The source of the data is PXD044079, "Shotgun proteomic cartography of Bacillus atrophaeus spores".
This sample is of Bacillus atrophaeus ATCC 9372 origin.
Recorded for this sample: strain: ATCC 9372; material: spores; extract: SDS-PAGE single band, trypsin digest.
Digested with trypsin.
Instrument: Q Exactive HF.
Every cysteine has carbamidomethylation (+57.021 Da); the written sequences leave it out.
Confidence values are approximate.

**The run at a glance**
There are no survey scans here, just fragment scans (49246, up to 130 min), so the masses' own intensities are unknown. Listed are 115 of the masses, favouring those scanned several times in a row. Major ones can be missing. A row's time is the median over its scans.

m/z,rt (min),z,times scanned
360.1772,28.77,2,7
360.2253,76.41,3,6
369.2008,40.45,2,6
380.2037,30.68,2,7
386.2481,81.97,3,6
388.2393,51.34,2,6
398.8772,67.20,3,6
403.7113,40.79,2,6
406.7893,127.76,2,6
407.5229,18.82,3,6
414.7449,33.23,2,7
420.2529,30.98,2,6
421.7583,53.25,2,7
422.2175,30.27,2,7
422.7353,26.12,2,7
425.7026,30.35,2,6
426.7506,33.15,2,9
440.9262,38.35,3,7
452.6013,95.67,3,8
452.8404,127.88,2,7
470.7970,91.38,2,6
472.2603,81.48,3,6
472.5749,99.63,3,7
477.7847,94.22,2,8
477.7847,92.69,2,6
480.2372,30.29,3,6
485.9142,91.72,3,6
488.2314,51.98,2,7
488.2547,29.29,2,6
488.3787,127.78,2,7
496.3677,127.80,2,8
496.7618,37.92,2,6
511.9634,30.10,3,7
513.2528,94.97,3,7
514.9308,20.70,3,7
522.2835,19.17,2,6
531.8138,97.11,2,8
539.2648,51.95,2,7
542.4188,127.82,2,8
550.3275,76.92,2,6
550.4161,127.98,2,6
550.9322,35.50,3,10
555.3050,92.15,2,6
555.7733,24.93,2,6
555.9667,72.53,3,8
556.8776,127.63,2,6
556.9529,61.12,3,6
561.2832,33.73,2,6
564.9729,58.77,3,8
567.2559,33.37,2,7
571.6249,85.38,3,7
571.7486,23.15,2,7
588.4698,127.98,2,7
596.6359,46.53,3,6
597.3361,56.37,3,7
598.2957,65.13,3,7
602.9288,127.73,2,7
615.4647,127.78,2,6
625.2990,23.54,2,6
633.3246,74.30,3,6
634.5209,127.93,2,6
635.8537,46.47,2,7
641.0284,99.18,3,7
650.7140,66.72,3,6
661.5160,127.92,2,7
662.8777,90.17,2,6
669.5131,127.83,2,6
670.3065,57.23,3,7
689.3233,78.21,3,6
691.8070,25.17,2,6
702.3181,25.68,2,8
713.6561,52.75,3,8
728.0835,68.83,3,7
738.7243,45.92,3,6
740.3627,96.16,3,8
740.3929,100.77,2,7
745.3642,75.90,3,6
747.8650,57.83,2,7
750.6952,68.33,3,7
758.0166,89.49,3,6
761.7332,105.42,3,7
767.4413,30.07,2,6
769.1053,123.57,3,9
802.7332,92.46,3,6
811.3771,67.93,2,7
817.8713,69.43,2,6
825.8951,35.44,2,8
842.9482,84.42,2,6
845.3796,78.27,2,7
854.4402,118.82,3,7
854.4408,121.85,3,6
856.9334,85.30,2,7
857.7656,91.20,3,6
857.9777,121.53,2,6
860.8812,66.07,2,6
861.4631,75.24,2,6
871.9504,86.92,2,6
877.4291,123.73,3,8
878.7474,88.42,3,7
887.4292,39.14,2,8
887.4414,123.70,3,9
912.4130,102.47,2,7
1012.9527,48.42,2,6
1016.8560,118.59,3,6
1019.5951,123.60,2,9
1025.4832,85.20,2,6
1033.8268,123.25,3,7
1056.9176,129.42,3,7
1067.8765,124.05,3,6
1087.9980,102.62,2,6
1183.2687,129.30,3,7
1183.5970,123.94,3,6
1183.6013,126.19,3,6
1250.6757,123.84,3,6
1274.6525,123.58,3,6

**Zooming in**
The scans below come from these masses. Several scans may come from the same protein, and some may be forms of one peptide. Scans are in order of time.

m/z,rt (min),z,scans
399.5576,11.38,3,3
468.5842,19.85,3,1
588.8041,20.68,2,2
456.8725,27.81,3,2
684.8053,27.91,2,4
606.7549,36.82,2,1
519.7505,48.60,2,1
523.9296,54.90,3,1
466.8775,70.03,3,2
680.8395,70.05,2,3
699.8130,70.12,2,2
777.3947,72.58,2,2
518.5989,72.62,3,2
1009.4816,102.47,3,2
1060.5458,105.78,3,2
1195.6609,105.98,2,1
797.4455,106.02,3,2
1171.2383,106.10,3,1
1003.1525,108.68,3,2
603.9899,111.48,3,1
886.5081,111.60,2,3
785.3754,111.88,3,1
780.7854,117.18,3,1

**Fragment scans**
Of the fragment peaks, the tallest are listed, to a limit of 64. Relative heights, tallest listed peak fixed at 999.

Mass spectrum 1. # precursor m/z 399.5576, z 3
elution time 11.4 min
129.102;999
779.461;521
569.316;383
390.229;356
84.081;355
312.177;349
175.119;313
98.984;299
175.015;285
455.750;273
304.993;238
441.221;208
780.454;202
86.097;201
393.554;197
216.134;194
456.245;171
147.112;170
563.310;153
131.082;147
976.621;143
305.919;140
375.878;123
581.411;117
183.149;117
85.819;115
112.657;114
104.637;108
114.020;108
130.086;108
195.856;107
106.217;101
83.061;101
Ions assigned: y1 +R = 175.12, y2 +H = 312.18, y3 +E = 441.22, y4 +K = 569.32, y6^2 +PL = 390.23, y7^2 +M = 455.75, y9^2 +SK = 563.31, y9^3 = 375.88, a2 = 131.08, prec-H2O^3 = 393.55, internal-SK = 216.13, K-NH3 immonium = 84.08, L/I immonium = 86.10
Peptide candidates:
* ASKMPLKEHR: 99%
Source protein: Malate dehydrogenase (BATR1942_12745, A0ABM5M063)

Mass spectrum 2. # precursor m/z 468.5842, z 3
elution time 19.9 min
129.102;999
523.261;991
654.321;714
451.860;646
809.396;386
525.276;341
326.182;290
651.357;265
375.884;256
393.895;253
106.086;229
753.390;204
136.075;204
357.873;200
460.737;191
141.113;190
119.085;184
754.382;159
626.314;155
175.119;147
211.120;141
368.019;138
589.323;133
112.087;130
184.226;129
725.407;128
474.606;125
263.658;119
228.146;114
Ions assigned: y1 +R = 175.12, y4 +GYQ = 523.26, y5 +K = 651.36, y5^2 = 326.18, b2 +AR = 228.15, b5 +PAE = 525.28, b6 +E = 654.32, b7 +V = 753.39, b2-NH3 = 211.12, R-NH3 immonium = 112.09, Y immonium = 136.08
Peptide candidates:
* ARPAEEVKGYQR: 99%
Source protein: Malate dehydrogenase (BATR1942_12745, A0ABM5M063)

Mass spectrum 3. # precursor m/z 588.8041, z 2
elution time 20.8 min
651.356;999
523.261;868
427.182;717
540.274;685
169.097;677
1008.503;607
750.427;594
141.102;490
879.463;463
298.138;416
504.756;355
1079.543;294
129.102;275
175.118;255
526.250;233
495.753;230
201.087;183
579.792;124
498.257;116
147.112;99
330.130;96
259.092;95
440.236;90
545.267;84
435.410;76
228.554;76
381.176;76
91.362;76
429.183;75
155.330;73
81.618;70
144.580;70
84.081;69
Compared with scan 2, the neutral mass is about 227.14 Da lighter. Shared peaks include scan 2's y1, y4 and y5. Moved by the same mass: that scan's b5 to 298.14 (b3 here), b6 to 427.18 (b4 here), b7 to 526.25 (b5 here).
Ions assigned: y1 +R = 175.12, y4 +GYQ = 523.26, y5 +K = 651.36, y6 +V = 750.43, y7 +E = 879.46, y7^2 = 440.24, y8 +E = 1008.50, y8^2 = 504.76, y9 +A = 1079.54, y9^2 = 540.27, b2 +PA = 169.10, b3 +E = 298.14, b4 +E = 427.18, b5 +V = 526.25, y8-H2O^2 = 495.75, a2 = 141.10, a5 = 498.26, prec-H2O^2 = 579.79, internal-AE = 201.09, internal-EE = 259.09, internal-AEE = 330.13, K-NH3 immonium = 84.08
Peptide candidates:
* PAEEVKGYQR: 99%
Source protein: Malate dehydrogenase (BATR1942_12745, A0ABM5M063)

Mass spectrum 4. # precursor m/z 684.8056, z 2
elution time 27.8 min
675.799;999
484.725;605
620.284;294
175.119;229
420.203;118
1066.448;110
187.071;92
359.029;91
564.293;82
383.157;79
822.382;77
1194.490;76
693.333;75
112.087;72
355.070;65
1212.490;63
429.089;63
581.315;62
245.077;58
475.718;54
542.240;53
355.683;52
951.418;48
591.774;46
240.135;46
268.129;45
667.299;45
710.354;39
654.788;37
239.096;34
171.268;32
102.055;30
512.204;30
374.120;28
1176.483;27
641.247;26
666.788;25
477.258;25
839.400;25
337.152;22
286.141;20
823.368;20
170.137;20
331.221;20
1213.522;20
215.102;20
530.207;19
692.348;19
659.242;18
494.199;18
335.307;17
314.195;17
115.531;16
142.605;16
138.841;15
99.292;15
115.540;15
Ions assigned: y1 +R = 175.12, y2 +R = 331.22, y4 +SY = 581.32, y5 +E = 710.35, y5^2 = 355.68, y6 +E = 839.40, y6^2 = 420.20, y7^2 +E = 484.73, y8^2 +D = 542.24, y9^2 +V = 591.77, y10^2 +G = 620.28, b2 +EG = 187.07, b3 +V = 286.14, b5 +DE = 530.21, b6 +E = 659.24, b10 = 1194.49, y2-NH3 = 314.20, y3-NH3 = 477.26, y4-NH3 = 564.29, y5-H2O = 692.35, y5-NH3 = 693.33, y6-NH3 = 822.38, y7-NH3 = 951.42, y7-H2O^2 = 475.72, y8-NH3 = 1066.45, b3-H2O = 268.13, b4-H2O = 383.16, b5-H2O = 512.20, b6-H2O = 641.25, b10-H2O = 1176.48, a1 = 102.06, prec-H2O^2 = 675.80, internal-VD = 215.10, internal-DE = 245.08, internal-DEE = 374.12, R-NH3 immonium = 112.09
Peptide candidates:
* EGVDEEESYRR: 99%
Source protein: Malate dehydrogenase (BATR1942_12745, A0ABM5M063)

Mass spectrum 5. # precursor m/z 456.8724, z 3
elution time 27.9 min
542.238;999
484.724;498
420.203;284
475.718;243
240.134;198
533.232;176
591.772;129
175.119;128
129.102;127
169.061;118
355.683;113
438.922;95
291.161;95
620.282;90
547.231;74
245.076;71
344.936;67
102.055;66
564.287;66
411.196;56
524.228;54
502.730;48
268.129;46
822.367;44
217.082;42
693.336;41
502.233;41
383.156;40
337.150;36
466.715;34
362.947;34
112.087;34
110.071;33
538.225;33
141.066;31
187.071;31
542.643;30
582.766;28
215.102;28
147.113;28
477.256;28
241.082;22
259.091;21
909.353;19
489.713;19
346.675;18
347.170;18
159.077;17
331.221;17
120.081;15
The same neutral mass as scan 4, at another charge and at about the same time. Shared peaks include scan 4's y1, y2, y5^2, y6^2, y7^2, y8^2, y9^2 and y10^2.
Ions assigned: y1 +R = 175.12, y2 +R = 331.22, y4^2 +SY = 291.16, y5^2 +E = 355.68, y6^2 +E = 420.20, y7^2 +E = 484.72, y8^2 +D = 542.24, y9^2 +V = 591.77, y10^2 +G = 620.28, b2 +EG = 187.07, y3-NH3 = 477.26, y4-NH3 = 564.29, y5-NH3 = 693.34, y5-H2O^2 = 346.68, y5-NH3^2 = 347.17, y6-NH3 = 822.37, y6-H2O^2 = 411.20, y7-H2O^2 = 475.72, y8-H2O^2 = 533.23, y9-H2O^2 = 582.77, b2-H2O = 169.06, b3-H2O = 268.13, b4-H2O = 383.16, a1 = 102.06, a2 = 159.08, internal-VD = 215.10, internal-ES = 217.08, internal-EE-H2O = 241.08, internal-DE = 245.08, internal-EE = 259.09, R-NH3 immonium = 112.09
Peptide candidates:
* EGVDEEESYRR: 99%
Source protein: Malate dehydrogenase (BATR1942_12745, A0ABM5M063)

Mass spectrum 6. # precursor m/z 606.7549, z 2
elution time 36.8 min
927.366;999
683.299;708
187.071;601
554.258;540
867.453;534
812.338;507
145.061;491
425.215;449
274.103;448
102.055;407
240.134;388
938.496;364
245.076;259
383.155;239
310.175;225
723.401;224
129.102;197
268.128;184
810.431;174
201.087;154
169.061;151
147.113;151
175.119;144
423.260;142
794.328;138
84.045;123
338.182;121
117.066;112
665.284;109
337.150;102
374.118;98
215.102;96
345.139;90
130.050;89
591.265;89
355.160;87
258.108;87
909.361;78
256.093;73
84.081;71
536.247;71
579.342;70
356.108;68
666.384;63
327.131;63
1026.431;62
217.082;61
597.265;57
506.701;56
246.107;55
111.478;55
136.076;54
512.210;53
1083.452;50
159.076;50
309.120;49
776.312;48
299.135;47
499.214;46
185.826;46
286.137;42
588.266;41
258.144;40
Against scan 4, the neutral mass is about 156.10 Da lighter. The peaks in common include that scan's b2, b3 and y1. Moved by the same mass: scan 4's y4 to 425.22 (y3 here), y5 to 554.26 (y4 here), y6 to 683.30 (y5 here).
Ions assigned: y1 +R = 175.12, y2 +Y = 338.18, y3 +S = 425.22, y4 +E = 554.26, y5 +E = 683.30, y6 +E = 812.34, y7 +D = 927.37, y8 +V = 1026.43, y9 +G = 1083.45, b2 +EG = 187.07, b3 +V = 286.14, y4-H2O = 536.25, y5-H2O = 665.28, y6-H2O = 794.33, y7-H2O = 909.36, b2-H2O = 169.06, b3-H2O = 268.13, b4-H2O = 383.16, a1 = 102.06, a2 = 159.08, a3 = 258.14, internal-VD = 215.10, internal-ES = 217.08, internal-DE = 245.08, internal-DEE-H2O = 356.11, internal-DEE = 374.12, E-H2O immonium = 84.05, Y immonium = 136.08
Peptide candidates:
* EGVDEEESYR: 99%
Source protein: Malate dehydrogenase (BATR1942_12745, A0ABM5M063)
Another precursor seems to contribute: SGEAGSGSGVIYK (2+), giving b2 = 145.06, y1 = 147.11, b3 = 274.10, y2 = 310.18, b4 = 345.14, y3 = 423.26, y6 = 666.38, y7 = 723.40, y8 = 810.43, y9 = 867.45, y10 = 938.50

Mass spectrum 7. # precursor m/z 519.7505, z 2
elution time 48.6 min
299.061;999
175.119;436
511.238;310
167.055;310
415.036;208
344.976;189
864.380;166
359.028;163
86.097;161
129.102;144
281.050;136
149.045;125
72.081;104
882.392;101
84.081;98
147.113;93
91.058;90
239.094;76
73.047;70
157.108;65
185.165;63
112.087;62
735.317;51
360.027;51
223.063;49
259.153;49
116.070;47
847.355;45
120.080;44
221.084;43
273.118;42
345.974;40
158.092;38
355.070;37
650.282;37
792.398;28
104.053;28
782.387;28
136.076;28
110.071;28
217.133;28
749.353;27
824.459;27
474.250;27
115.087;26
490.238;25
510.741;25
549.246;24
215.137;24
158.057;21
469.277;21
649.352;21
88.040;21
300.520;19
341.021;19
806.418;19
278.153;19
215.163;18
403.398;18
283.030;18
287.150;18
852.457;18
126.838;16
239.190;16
Ions assigned: y1 +R = 175.12, y4 +CVD = 549.25, y5 +W = 735.32, y6 +F = 882.39, b4 = 650.28, b5 +V = 749.35, b6 +D = 864.38, y1-H2O = 157.11, y1-NH3 = 158.09, y2-NH3 = 273.12, b2-NH3 = 287.15, b6-NH3 = 847.36, prec-H2O^2 = 510.74, prec-NH3^2 = 511.24, V immonium = 72.08, D immonium = 88.04, R-NH3 immonium = 112.09, F immonium = 120.08
Peptide candidates:
* RFWCVDR: 99%
Source protein: Malate dehydrogenase (BATR1942_12745, A0ABM5M063)

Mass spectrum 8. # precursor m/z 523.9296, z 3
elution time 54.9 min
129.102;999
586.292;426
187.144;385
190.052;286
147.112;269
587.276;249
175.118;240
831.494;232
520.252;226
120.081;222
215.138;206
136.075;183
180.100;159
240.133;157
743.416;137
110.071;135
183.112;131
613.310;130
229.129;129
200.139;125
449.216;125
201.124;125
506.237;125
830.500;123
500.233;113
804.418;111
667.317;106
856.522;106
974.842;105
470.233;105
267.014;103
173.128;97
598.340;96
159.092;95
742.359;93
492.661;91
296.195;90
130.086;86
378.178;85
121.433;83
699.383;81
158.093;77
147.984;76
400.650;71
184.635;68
Ions assigned: y1 +K = 147.11, y3 +CA = 378.18, y4 +A = 449.22, y5 +A = 520.25, y6 +F = 667.32, b2 +AK = 200.14, y1-H2O = 129.10, y1-NH3 = 130.09, y2-NH3 = 201.12, b2-NH3 = 183.11, b3-NH3 = 296.20, F immonium = 120.08
Peptide candidates:
* AKLITDNM[Oxidation]FAACAK: 90%
Source protein: Malate dehydrogenase (BATR1942_12745, A0ABM5M063)

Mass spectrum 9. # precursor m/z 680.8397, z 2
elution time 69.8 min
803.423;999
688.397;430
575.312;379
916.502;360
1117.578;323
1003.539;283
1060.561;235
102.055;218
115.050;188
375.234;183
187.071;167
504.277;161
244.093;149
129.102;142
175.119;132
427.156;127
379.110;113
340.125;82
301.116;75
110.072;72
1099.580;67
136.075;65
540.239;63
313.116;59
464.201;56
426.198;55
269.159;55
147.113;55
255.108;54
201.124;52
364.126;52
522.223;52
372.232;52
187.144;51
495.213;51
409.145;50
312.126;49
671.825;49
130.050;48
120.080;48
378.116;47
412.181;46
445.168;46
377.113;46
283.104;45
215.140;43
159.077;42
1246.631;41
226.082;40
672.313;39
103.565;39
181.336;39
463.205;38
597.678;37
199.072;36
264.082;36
Ions assigned: y1 +R = 175.12, y3 +TV = 375.23, y4 +E = 504.28, y5 +A = 575.31, y6 +L = 688.40, y7 +D = 803.42, y8 +I = 916.50, y9 +S = 1003.54, y10 +G = 1060.56, y11 +G = 1117.58, y12 +E = 1246.63, b2 +GG = 115.05, b3 +E = 244.09, b4 +G = 301.12, b6 +GS = 445.17, y11-H2O = 1099.58, b3-H2O = 226.08, b4-H2O = 283.10, b5-H2O = 340.13, b6-H2O = 427.16, b7-H2O = 540.24, prec-H2O^2 = 671.83, prec-NH3^2 = 672.31, internal-GE-CO = 159.08, internal-GE = 187.07, internal-SI = 201.12, E immonium = 102.06
Peptide candidates:
* GGEGGSIDLAETVR: 99%
Source protein: Malate dehydrogenase (BATR1942_12745, A0ABM5M063)

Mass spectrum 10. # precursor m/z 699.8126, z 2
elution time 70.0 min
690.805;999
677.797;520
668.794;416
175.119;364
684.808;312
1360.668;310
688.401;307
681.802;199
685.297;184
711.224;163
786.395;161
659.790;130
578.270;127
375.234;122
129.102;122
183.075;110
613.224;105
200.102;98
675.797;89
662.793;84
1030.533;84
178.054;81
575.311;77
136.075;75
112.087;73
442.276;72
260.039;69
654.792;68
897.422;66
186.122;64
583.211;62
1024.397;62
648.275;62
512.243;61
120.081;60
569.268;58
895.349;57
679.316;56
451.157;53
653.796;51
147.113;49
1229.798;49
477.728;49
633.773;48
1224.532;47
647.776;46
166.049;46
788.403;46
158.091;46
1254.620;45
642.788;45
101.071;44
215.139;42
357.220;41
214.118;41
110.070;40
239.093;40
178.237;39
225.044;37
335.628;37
Ions assigned: nothing assigned
Peptide candidates: none found

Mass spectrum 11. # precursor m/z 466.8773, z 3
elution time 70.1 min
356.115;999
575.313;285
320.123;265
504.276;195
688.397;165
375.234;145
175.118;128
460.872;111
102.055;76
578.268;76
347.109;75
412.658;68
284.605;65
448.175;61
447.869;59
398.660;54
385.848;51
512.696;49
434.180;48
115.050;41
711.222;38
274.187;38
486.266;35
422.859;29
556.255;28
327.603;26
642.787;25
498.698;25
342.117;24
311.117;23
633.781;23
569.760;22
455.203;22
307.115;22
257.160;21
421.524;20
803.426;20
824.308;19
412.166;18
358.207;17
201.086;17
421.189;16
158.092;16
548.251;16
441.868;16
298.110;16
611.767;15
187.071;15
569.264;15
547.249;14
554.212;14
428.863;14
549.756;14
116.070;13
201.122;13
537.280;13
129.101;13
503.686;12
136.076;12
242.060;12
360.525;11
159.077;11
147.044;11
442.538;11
Relative to scan 9, this peptide measures about 37.95 Da heavier. Shared peaks include that scan's b2, y1, y3, y4, y5 and y6.
Ions assigned: y1 +R = 175.12, y2 +V = 274.19, y3 +T = 375.23, y4 +E = 504.28, y5 +A = 575.31, y6 +L = 688.40, y7^2 +D[Cation:Ca] = 421.19, y10^2 +GSI = 549.76, y11^2 +G = 578.27, y11^3 = 385.85, y12^2 +E = 642.79, y12^3 = 428.86, y13^3 +G = 447.87, b2 +GG = 115.05, b8 = 711.22, b9 +L = 824.31, y1-NH3 = 158.09, y2-NH3 = 257.16, y3-NH3 = 358.21, y4-H2O = 486.27, y11-H2O^2 = 569.26, y11-NH3^2 = 569.76, y12-H2O^2 = 633.78, prec-H2O^3 = 460.87, E immonium = 102.06
Peptide candidates:
* GGEGGSIDLAETVR plus a calcium ion in place of two protons (+37.947 Da), site not determined: 90%
Source protein: Malate dehydrogenase (BATR1942_12745, A0ABM5M063)

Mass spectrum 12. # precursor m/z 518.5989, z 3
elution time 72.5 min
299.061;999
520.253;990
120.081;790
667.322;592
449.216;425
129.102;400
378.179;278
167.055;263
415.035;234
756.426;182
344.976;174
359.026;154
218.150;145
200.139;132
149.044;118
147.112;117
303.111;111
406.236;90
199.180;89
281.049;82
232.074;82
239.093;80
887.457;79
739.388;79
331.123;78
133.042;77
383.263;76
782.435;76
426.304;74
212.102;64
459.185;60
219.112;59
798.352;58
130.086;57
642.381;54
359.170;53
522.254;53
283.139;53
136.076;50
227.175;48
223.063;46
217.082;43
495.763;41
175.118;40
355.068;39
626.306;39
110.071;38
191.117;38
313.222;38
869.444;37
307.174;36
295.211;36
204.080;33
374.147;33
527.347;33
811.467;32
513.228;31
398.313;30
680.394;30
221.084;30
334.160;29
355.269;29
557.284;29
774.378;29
Relative to scan 8, this peptide measures about 15.99 Da lighter. Recurring here: that scan's b2, y1, y3, y4, y5 and y6.
Ions assigned: y1 +K = 147.11, y2 +A = 218.15, y3 +C = 378.18, y4 +A = 449.22, y5 +A = 520.25, y6 +F = 667.32, y6^2 = 334.16, y7 +M = 798.35, b2 +AK = 200.14, b3 +L = 313.22, b4 +I = 426.30, b5 +T = 527.35, b6 +D = 642.38, b7 +N = 756.43, b8 +M = 887.46, y1-H2O = 129.10, y1-NH3 = 130.09, b3-H2O = 295.21, b7-NH3 = 739.39, b8-H2O = 869.44, a4 = 398.31, internal-FA-CO = 191.12, internal-LI-CO = 199.18, internal-AC-CO = 204.08, internal-TD = 217.08, internal-FA = 219.11, internal-LI = 227.18, internal-AC = 232.07, internal-AAC = 303.11, internal-TDN = 331.12, internal-KLI = 355.27, internal-AACA = 374.15, F immonium = 120.08, C(cam) immonium = 133.04
Peptide candidates:
* AKLITDNMFAACAK: 99%
Source protein: Malate dehydrogenase (BATR1942_12745, A0ABM5M063)

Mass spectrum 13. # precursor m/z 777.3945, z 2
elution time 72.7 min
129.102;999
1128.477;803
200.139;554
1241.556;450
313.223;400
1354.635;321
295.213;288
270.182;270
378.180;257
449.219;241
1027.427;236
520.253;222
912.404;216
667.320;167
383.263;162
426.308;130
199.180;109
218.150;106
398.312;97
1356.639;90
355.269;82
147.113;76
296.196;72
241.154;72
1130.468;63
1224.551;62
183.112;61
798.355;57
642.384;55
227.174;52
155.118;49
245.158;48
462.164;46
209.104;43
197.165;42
The same neutral mass as scan 12, in a different charge state and at about the same time. Recurring here: scan 12's b6, y1, y2, y3, y4, y5, y6 and y7.
Ions assigned: y1 +K = 147.11, y2 +A = 218.15, y3 +C = 378.18, y4 +A = 449.22, y5 +A = 520.25, y6 +F = 667.32, y7 +M = 798.36, y8 +N = 912.40, y9 +D = 1027.43, y10 +T = 1128.48, y11 +I = 1241.56, y12 +L = 1354.64, b2 +AK = 200.14, b3 +L = 313.22, b4 +I = 426.31, b6 +TD = 642.38, y1-H2O = 129.10, y11-NH3 = 1224.55, b2-NH3 = 183.11, b3-H2O = 295.21, b3-NH3 = 296.20, a4 = 398.31, internal-LI-CO = 199.18, internal-LI = 227.17, internal-KLI = 355.27, internal-TDNM = 462.16
Peptide candidates:
* AKLITDNMFAACAK: 99%
Source protein: Malate dehydrogenase (BATR1942_12745, A0ABM5M063)

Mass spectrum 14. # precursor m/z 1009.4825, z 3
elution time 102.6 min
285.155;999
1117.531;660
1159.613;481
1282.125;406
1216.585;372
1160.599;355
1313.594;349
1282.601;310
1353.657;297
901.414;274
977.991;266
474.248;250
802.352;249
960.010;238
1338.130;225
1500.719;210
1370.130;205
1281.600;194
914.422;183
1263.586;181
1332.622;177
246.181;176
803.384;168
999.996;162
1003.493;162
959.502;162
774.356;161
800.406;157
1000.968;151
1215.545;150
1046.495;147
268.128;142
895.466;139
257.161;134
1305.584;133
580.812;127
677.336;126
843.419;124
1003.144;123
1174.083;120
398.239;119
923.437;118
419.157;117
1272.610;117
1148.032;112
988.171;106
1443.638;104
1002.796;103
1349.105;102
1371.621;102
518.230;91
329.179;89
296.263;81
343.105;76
Ions assigned: y2 +VK = 246.18, y10 = 1159.61, y16^2 = 959.50, y22^2 = 1313.59, y23^2 +L = 1370.13, b3 +NGL = 285.16, b4 +L = 398.24, y22-CH4SO^2 = 1281.60, b3-NH3 = 268.13, b21-NH3^2 = 1216.59, a3 = 257.16, prec-NH3^3 = 1002.80, y16^2 isotope = 960.01
Peptide candidates:
* NGLLTDDM[Oxidation]DDLRDFQVPYARPAEEVK as its M+3 isotope: 45%
* NGLLTDDM[Oxidation]DDLRDFQ[Deamidated]VPYARPAEEVK as its M+2 isotope: 15%
* something else: 40%
Deamidation and a 13C precursor both add about 1 Da.
Source protein: Malate dehydrogenase (BATR1942_12745, A0ABM5M063), if the peptide is right

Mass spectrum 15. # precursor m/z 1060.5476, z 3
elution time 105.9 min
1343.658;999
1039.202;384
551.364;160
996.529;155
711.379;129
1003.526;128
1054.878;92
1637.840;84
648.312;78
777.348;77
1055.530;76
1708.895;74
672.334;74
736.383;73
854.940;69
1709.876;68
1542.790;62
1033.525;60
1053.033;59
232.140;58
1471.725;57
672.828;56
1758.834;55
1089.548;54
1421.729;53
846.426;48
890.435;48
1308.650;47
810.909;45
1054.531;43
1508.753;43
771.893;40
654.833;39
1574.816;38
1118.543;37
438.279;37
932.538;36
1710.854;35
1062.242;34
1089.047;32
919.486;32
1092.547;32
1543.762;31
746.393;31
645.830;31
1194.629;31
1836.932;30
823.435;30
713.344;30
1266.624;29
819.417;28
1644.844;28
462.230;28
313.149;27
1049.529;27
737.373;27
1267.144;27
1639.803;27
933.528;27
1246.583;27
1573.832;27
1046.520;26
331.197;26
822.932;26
Ions assigned: y2 +GR = 232.14, y4 +TE = 462.23, y5 +W = 648.31, y6 +E = 777.35, y7 +I = 890.44, y8 +L = 1003.53, y9 +D = 1118.54, y10 +Q = 1246.58, y11 +P = 1343.66, y11^2 = 672.33, y12 +K = 1471.73, y12^2 = 736.38, y13 +A = 1542.79, y13^2 = 771.89, y15 +SE = 1758.83, y19^2 = 1092.55, y22^2 +M[Oxidation]SN = 1266.62, b4 = 438.28, b5 +L = 551.36, b9 = 996.53, b11 +PT = 1194.63, b12 +N = 1308.65, b12^2 = 654.83, b13 +L = 1421.73, b13^2 = 711.38, b15 +SE = 1637.84, b15^2 = 819.42, b16 +A = 1708.90, b16^2 = 854.94, b17 +K = 1836.93, b20^2 +PQD = 1089.05, b12-H2O^2 = 645.83, b14-NH3^2 = 746.39, b15-CH4SO = 1573.83, b15-NH3^2 = 810.91, b16-NH3^2 = 846.43, prec-CH4SO^3 = 1039.20, prec-H2O^3 = 1054.53, prec-NH3^3 = 1054.88, internal-NPT = 313.15, b20^2 isotope = 1089.55
Peptide candidates:
* RPAILPM[Oxidation]SNPTNLSEAKPQDLIEWTEGR: 99%
Source protein: Malate dehydrogenase (BATR1942_12745, A0ABM5M063)

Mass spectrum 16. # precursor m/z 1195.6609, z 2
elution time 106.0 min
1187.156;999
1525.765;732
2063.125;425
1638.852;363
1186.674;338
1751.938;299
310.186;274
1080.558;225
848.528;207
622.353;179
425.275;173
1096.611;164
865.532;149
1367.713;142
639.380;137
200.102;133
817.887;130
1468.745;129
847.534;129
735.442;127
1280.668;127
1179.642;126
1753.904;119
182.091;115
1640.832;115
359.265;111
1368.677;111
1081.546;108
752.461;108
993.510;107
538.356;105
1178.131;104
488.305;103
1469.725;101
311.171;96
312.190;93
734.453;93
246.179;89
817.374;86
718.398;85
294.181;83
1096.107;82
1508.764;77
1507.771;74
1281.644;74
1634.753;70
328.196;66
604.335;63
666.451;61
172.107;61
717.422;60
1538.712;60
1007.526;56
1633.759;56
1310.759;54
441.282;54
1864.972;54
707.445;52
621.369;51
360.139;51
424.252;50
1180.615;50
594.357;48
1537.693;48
Ions assigned: y2 +VK = 246.18, y3 +I = 359.27, y4 +E = 488.31, y6 +TE = 718.40, y9 +GAF = 993.51, y10 +S = 1080.56, y11 +V = 1179.64, y12 +T = 1280.67, y13 +S = 1367.71, y14 +T = 1468.75, y15 +G = 1525.77, y16 +I = 1638.85, y17 +L = 1751.94, y20 +PTI = 2063.13, y21^2 +K = 1096.11, b2 +QA = 200.10, b3 +K = 328.20, b6 +PTI = 639.38, b7 +L = 752.46, b13 = 1310.76, y15-H2O = 1507.77, y15-NH3 = 1508.76, b2-H2O = 182.09, b3-H2O = 310.19, b3-NH3 = 311.17, b6-H2O = 621.37, b6-NH3 = 622.35, b7-H2O = 734.45, b7-NH3 = 735.44, b8-H2O = 847.53, b8-NH3 = 848.53, b20-H2O^2 = 1007.53, a2 = 172.11, prec-H2O^2 = 1186.67, prec-NH3^2 = 1187.16, internal-PTI-H2O = 294.18, internal-PTI = 312.19, internal-TEE = 360.14, internal-PTIL = 425.28, internal-PTILI = 538.36, y21^2 isotope = 1096.61
Peptide candidates:
* QAKPTILIGTSTVSGAFTEEIVK: 99%
Source protein: Malate dehydrogenase (BATR1942_12745, A0ABM5M063)

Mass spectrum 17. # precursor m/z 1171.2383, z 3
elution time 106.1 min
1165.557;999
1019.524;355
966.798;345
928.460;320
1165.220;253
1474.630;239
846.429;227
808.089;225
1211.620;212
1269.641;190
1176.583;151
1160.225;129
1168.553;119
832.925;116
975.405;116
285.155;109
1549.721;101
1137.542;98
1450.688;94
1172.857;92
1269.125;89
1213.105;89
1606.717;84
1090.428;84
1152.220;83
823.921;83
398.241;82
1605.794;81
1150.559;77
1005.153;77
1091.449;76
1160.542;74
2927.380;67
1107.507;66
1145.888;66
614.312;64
Ions assigned: y10 = 1176.58, y17^2 = 1019.52, y20^2 +LRD = 1211.62, y21^2 +D = 1269.13, b3 +NGL = 285.16, b4 +L = 398.24, b6 +TD = 614.31, b9 +DMD = 975.41, b10 +D = 1090.43, b13 +LRD = 1474.63, b20^2 = 1168.55, y14-NH3^2 = 823.92, prec-H2O^3 = 1165.22, prec-NH3^3 = 1165.56
Peptide candidates:
* NGLLTDDMDDLRDFQVPYARPAEEVKGYQR: 60%
* something else: 40%
Source protein: Malate dehydrogenase (BATR1942_12745, A0ABM5M063), if the peptide is right

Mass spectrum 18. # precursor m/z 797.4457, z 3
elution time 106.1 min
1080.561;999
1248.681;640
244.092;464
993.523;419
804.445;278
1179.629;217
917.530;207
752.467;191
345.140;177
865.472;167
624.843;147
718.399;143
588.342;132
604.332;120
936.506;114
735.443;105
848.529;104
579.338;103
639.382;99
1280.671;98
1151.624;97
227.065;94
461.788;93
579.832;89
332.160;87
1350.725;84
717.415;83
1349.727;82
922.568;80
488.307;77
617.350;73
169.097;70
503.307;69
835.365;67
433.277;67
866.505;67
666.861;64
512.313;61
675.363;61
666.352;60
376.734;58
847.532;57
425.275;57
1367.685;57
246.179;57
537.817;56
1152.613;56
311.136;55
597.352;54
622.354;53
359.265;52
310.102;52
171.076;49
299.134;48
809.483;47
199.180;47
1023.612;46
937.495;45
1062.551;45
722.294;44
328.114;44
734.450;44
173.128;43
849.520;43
Same neutral mass as scan 16, in a different charge state and at about the same time. Shared peaks include that scan's y3, y4, y6, y9, y10, y11, y12 and y13.
Ions assigned: y2 +VK = 246.18, y3 +I = 359.27, y4 +E = 488.31, y5 +E = 617.35, y6 +T = 718.40, y7 +F = 865.47, y8 +A = 936.51, y9 +G = 993.52, y10 +S = 1080.56, y11 +V = 1179.63, y12 +T = 1280.67, y13 +S = 1367.69, b6 = 639.38, b7 +L = 752.47, b7^2 = 376.73, b8^2 +I = 433.28, b9 +G = 922.57, b9^2 = 461.79, b10 +T = 1023.61, b10^2 = 512.31, y10-H2O = 1062.55, y13-H2O^2 = 675.36, b6-NH3 = 622.35, b7-H2O = 734.45, b7-NH3 = 735.44, b8-H2O = 847.53, b8-NH3 = 848.53, b10-H2O^2 = 503.31, b12-H2O^2 = 597.35, internal-PTIL = 425.28
Peptide candidates:
* QAKPTILIGTSTVSGAFTEEIVK: 99%
Source protein: Malate dehydrogenase (BATR1942_12745, A0ABM5M063)

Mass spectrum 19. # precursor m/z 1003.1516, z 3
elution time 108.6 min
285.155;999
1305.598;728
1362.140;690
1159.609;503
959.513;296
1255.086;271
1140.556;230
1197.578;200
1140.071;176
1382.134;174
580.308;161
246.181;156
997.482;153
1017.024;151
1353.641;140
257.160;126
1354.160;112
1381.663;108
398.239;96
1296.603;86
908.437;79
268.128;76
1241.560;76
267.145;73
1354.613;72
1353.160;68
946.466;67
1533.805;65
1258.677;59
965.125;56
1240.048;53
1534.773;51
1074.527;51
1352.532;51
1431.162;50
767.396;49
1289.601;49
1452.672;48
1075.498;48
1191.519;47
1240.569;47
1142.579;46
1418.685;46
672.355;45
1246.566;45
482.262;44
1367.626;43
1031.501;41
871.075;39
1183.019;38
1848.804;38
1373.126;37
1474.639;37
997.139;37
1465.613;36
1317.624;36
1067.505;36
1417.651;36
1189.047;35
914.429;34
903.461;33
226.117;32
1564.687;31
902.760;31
Ions assigned: y2 +VK = 246.18, y6 = 672.36, y10 = 1159.61, y10^2 = 580.31, y11 +V = 1258.68, y13 +FQ = 1533.81, y13^2 = 767.40, y16^2 +LRD = 959.51, y17^2 +D = 1017.02, y18^2 +D = 1074.53, y19^2 +M = 1140.07, y20^2 +D = 1197.58, y21^2 +D = 1255.09, y22^2 +T = 1305.60, y23^2 +L = 1362.14, y23^3 = 908.44, y24^2 +L = 1418.69, b3 +NGL = 285.16, b4 +L = 398.24, b13 = 1474.64, b24^2 = 1381.66, b25^2 +V = 1431.16, y10-NH3 = 1142.58, y20-NH3^2 = 1189.05, y21-NH3^2 = 1246.57, y22-H2O^2 = 1296.60, y23-H2O^2 = 1353.16, y23-NH3^2 = 1353.64, b3-H2O = 267.15, b3-NH3 = 268.13, b5-NH3 = 482.26, b24-NH3^2 = 1373.13, a3 = 257.16, prec-H2O^3 = 997.14, prec-NH3^3 = 997.48
Peptide candidates:
* NGLLTDDMDDLRDFQVPYARPAEEVK: 99%
Source protein: Malate dehydrogenase (BATR1942_12745, A0ABM5M063)

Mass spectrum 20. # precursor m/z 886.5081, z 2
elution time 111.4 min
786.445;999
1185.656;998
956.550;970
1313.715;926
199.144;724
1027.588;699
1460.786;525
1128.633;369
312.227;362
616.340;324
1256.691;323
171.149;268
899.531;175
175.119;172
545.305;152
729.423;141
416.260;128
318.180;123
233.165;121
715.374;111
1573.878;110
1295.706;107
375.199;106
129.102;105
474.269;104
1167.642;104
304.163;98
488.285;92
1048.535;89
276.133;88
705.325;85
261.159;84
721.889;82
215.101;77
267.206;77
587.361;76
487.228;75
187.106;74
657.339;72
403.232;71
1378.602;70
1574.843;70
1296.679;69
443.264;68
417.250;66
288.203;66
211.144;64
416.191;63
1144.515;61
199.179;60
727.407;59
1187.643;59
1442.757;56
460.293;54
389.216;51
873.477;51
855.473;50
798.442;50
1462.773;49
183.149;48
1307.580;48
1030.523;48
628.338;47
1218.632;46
Ions assigned: y1 +R = 175.12, y2 +L = 288.20, y3 +Q = 416.26, y4 +E = 545.31, y5 +A = 616.34, y6 +I = 729.42, y7 +G = 786.45, y8 +I = 899.53, y9 +G = 956.55, y10 +A = 1027.59, y11 +T = 1128.63, y12 +G = 1185.66, y13 +A = 1256.69, y14 +G = 1313.72, y15 +F = 1460.79, y16 +I = 1573.88, b2 +VV = 199.14, b3 +I = 312.23, b10 = 873.48, y12-H2O = 1167.64, y14-H2O = 1295.71, y14-NH3 = 1296.68, y15-H2O^2 = 721.89, b8-H2O = 727.41, b9-H2O = 798.44, b10-H2O = 855.47, a2 = 171.15, internal-IF-CO = 233.17, internal-IF = 261.16, internal-FGA = 276.13, internal-IFG = 318.18, internal-IFGA = 389.22, internal-VIFG = 417.25
Peptide candidates:
* VVIFGAGTAGIGIAEQLR: 99%
Source protein: Malate dehydrogenase (BATR1942_12745, A0ABM5M063)

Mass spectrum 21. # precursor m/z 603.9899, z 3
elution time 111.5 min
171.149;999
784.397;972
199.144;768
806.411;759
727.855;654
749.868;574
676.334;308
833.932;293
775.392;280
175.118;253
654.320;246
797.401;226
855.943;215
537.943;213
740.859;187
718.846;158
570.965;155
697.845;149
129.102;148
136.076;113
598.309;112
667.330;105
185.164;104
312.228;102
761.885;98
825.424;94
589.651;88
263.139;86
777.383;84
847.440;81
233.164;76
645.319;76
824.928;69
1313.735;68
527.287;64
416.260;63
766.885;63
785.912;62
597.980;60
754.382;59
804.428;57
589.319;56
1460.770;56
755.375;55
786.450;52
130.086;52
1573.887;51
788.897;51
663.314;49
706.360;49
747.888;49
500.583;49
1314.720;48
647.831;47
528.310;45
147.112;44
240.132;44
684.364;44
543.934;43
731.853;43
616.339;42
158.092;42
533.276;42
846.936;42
Ions assigned: nothing assigned
Peptide candidates: no confident match

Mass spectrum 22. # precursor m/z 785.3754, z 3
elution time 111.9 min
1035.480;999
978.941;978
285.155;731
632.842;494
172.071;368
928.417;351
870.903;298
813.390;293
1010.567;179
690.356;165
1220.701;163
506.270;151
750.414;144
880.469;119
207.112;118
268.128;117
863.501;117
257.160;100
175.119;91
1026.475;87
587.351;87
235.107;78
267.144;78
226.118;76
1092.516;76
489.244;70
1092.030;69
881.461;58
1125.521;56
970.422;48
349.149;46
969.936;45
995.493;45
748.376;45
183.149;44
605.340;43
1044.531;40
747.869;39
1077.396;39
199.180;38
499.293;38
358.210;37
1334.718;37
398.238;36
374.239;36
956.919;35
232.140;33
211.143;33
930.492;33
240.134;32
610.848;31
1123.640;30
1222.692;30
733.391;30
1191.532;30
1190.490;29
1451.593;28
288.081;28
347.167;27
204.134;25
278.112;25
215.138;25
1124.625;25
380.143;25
Compared with scan 19, this peptide measures about 653.33 Da lighter. Recurring here: that scan's b3 and b4. Moved by the same mass, divided by the ion's charge: scan 19's y10 to 506.27 (y4 here), y11 to 605.34 (y5 here), y13 to 880.47 (y7 here), y16^2 to 632.84 (y10^2 here), y17^2 to 690.36 (y11^2 here).
Ions assigned: y1 +R = 175.12, y4 +PYA = 506.27, y5 +V = 605.34, y6 +Q = 733.39, y7 +F = 880.47, y8 +D = 995.49, y10^2 +LR = 632.84, y11^2 +D = 690.36, y12^2 +D = 747.87, y13^2 +M = 813.39, y14^2 +D = 870.90, y15^2 +D = 928.42, y16^2 +T = 978.94, y17^2 +L = 1035.48, y18^2 +L = 1092.03, b2 +NG = 172.07, b3 +L = 285.16, b4 +L = 398.24, y4-NH3 = 489.24, y16-H2O^2 = 969.94, y16-NH3^2 = 970.42, y17-H2O^2 = 1026.48, b3-H2O = 267.14, b3-NH3 = 268.13, a3 = 257.16, internal-YA-CO = 207.11, internal-LT = 215.14, internal-YA = 235.11, y12^2 isotope = 748.38
Peptide candidates:
* NGLLTDDMDDLRDFQVPYAR: 99%
Source protein: Malate dehydrogenase (BATR1942_12745, A0ABM5M063)

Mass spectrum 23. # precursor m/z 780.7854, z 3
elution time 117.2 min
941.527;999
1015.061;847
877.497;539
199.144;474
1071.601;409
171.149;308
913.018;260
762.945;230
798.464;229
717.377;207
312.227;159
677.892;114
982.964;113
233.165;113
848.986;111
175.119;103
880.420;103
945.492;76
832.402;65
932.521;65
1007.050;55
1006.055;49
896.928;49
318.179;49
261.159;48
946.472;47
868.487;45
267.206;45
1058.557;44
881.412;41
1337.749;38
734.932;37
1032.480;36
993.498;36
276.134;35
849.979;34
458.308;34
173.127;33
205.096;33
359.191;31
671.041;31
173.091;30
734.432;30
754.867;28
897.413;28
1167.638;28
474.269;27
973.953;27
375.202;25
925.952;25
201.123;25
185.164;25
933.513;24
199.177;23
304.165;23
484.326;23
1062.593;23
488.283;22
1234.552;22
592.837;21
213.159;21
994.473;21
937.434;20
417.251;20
Against scan 20, this peptide measures about 568.33 Da heavier. Recurring here: that scan's b2, b3 and y1.
Ions assigned: y1 +R = 175.12, y4 +ALV = 458.31, y10^2 = 592.84, y12^2 +GI = 677.89, y13^2 +I = 734.43, y14^2 +G = 762.95, y15^2 +A = 798.46, y16^2 +T = 848.99, y18^2 +AG = 913.02, y19^2 +G = 941.53, y20^2 +F = 1015.06, y21^2 +I = 1071.60, b2 +VV = 199.14, b3 +I = 312.23, b18^2 = 877.50, y10-NH3 = 1167.64, y12-NH3 = 1337.75, y19-H2O^2 = 932.52, y20-H2O^2 = 1006.06, y21-H2O^2 = 1062.59, b18-H2O^2 = 868.49, b19-NH3^2 = 933.51, a2 = 171.15, internal-TA = 173.09, internal-VI-CO = 185.16, internal-FG = 205.10, internal-VI = 213.16, internal-IF-CO = 233.17, internal-IF = 261.16, internal-FGA = 276.13, internal-IFG = 318.18, internal-VIFG = 417.25, y13^2 isotope = 734.93
Peptide candidates:
* VVIFGAGTAGIGIAEQLREALVR: 99%
Source protein: Malate dehydrogenase (BATR1942_12745, A0ABM5M063)

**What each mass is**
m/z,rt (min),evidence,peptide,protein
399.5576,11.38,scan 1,ASKMPLKEHR,Malate dehydrogenase (A0ABM5M063)
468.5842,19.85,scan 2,ARPAEEVKGYQR,Malate dehydrogenase (A0ABM5M063)
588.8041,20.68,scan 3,PAEEVKGYQR,Malate dehydrogenase (A0ABM5M063)
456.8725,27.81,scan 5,EGVDEEESYRR,Malate dehydrogenase (A0ABM5M063)
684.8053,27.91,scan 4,EGVDEEESYRR,Malate dehydrogenase (A0ABM5M063)
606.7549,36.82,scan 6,EGVDEEESYR,Malate dehydrogenase (A0ABM5M063)
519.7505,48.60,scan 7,RFWCVDR,Malate dehydrogenase (A0ABM5M063)
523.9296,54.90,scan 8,AKLITDNM[Oxidation]FAACAK,Malate dehydrogenase (A0ABM5M063)
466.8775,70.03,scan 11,"GGEGGSIDLAETVR, carrying a calcium ion in place of two protons (+37.947 Da) at an undetermined site",Malate dehydrogenase (A0ABM5M063)
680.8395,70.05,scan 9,GGEGGSIDLAETVR,Malate dehydrogenase (A0ABM5M063)
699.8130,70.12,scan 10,no label,-
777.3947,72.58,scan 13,AKLITDNMFAACAK,Malate dehydrogenase (A0ABM5M063)
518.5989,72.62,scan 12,AKLITDNMFAACAK,Malate dehydrogenase (A0ABM5M063)
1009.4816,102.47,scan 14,NGLLTDDM[Oxidation]DDLRDFQVPYARPAEEVK as its M+3 isotope (only a guess),"Malate dehydrogenase (A0ABM5M063), if the peptide is right"
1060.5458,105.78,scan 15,RPAILPM[Oxidation]SNPTNLSEAKPQDLIEWTEGR,Malate dehydrogenase (A0ABM5M063)
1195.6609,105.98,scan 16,QAKPTILIGTSTVSGAFTEEIVK,Malate dehydrogenase (A0ABM5M063)
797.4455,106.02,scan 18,QAKPTILIGTSTVSGAFTEEIVK,Malate dehydrogenase (A0ABM5M063)
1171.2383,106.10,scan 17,NGLLTDDMDDLRDFQVPYARPAEEVKGYQR (uncertain),"Malate dehydrogenase (A0ABM5M063), if the peptide is right"
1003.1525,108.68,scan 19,NGLLTDDMDDLRDFQVPYARPAEEVK,Malate dehydrogenase (A0ABM5M063)
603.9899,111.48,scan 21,no label,-
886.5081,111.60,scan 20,VVIFGAGTAGIGIAEQLR,Malate dehydrogenase (A0ABM5M063)
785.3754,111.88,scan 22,NGLLTDDMDDLRDFQVPYAR,Malate dehydrogenase (A0ABM5M063)
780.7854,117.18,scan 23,VVIFGAGTAGIGIAEQLREALVR,Malate dehydrogenase (A0ABM5M063)

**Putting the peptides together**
- Scans 1, 2, 3, 4, 5, 6, 7, 8, 9, 11, 12, 13, 15, 16, 18, 19, 20, 22 and 23: 14 peptides of Malate dehydrogenase (BATR1942_12745, A0ABM5M063). These scans cover residues 291-407, 415-442 and 484-497 of its 566 residues. Scans 14 and 17 may belong here too.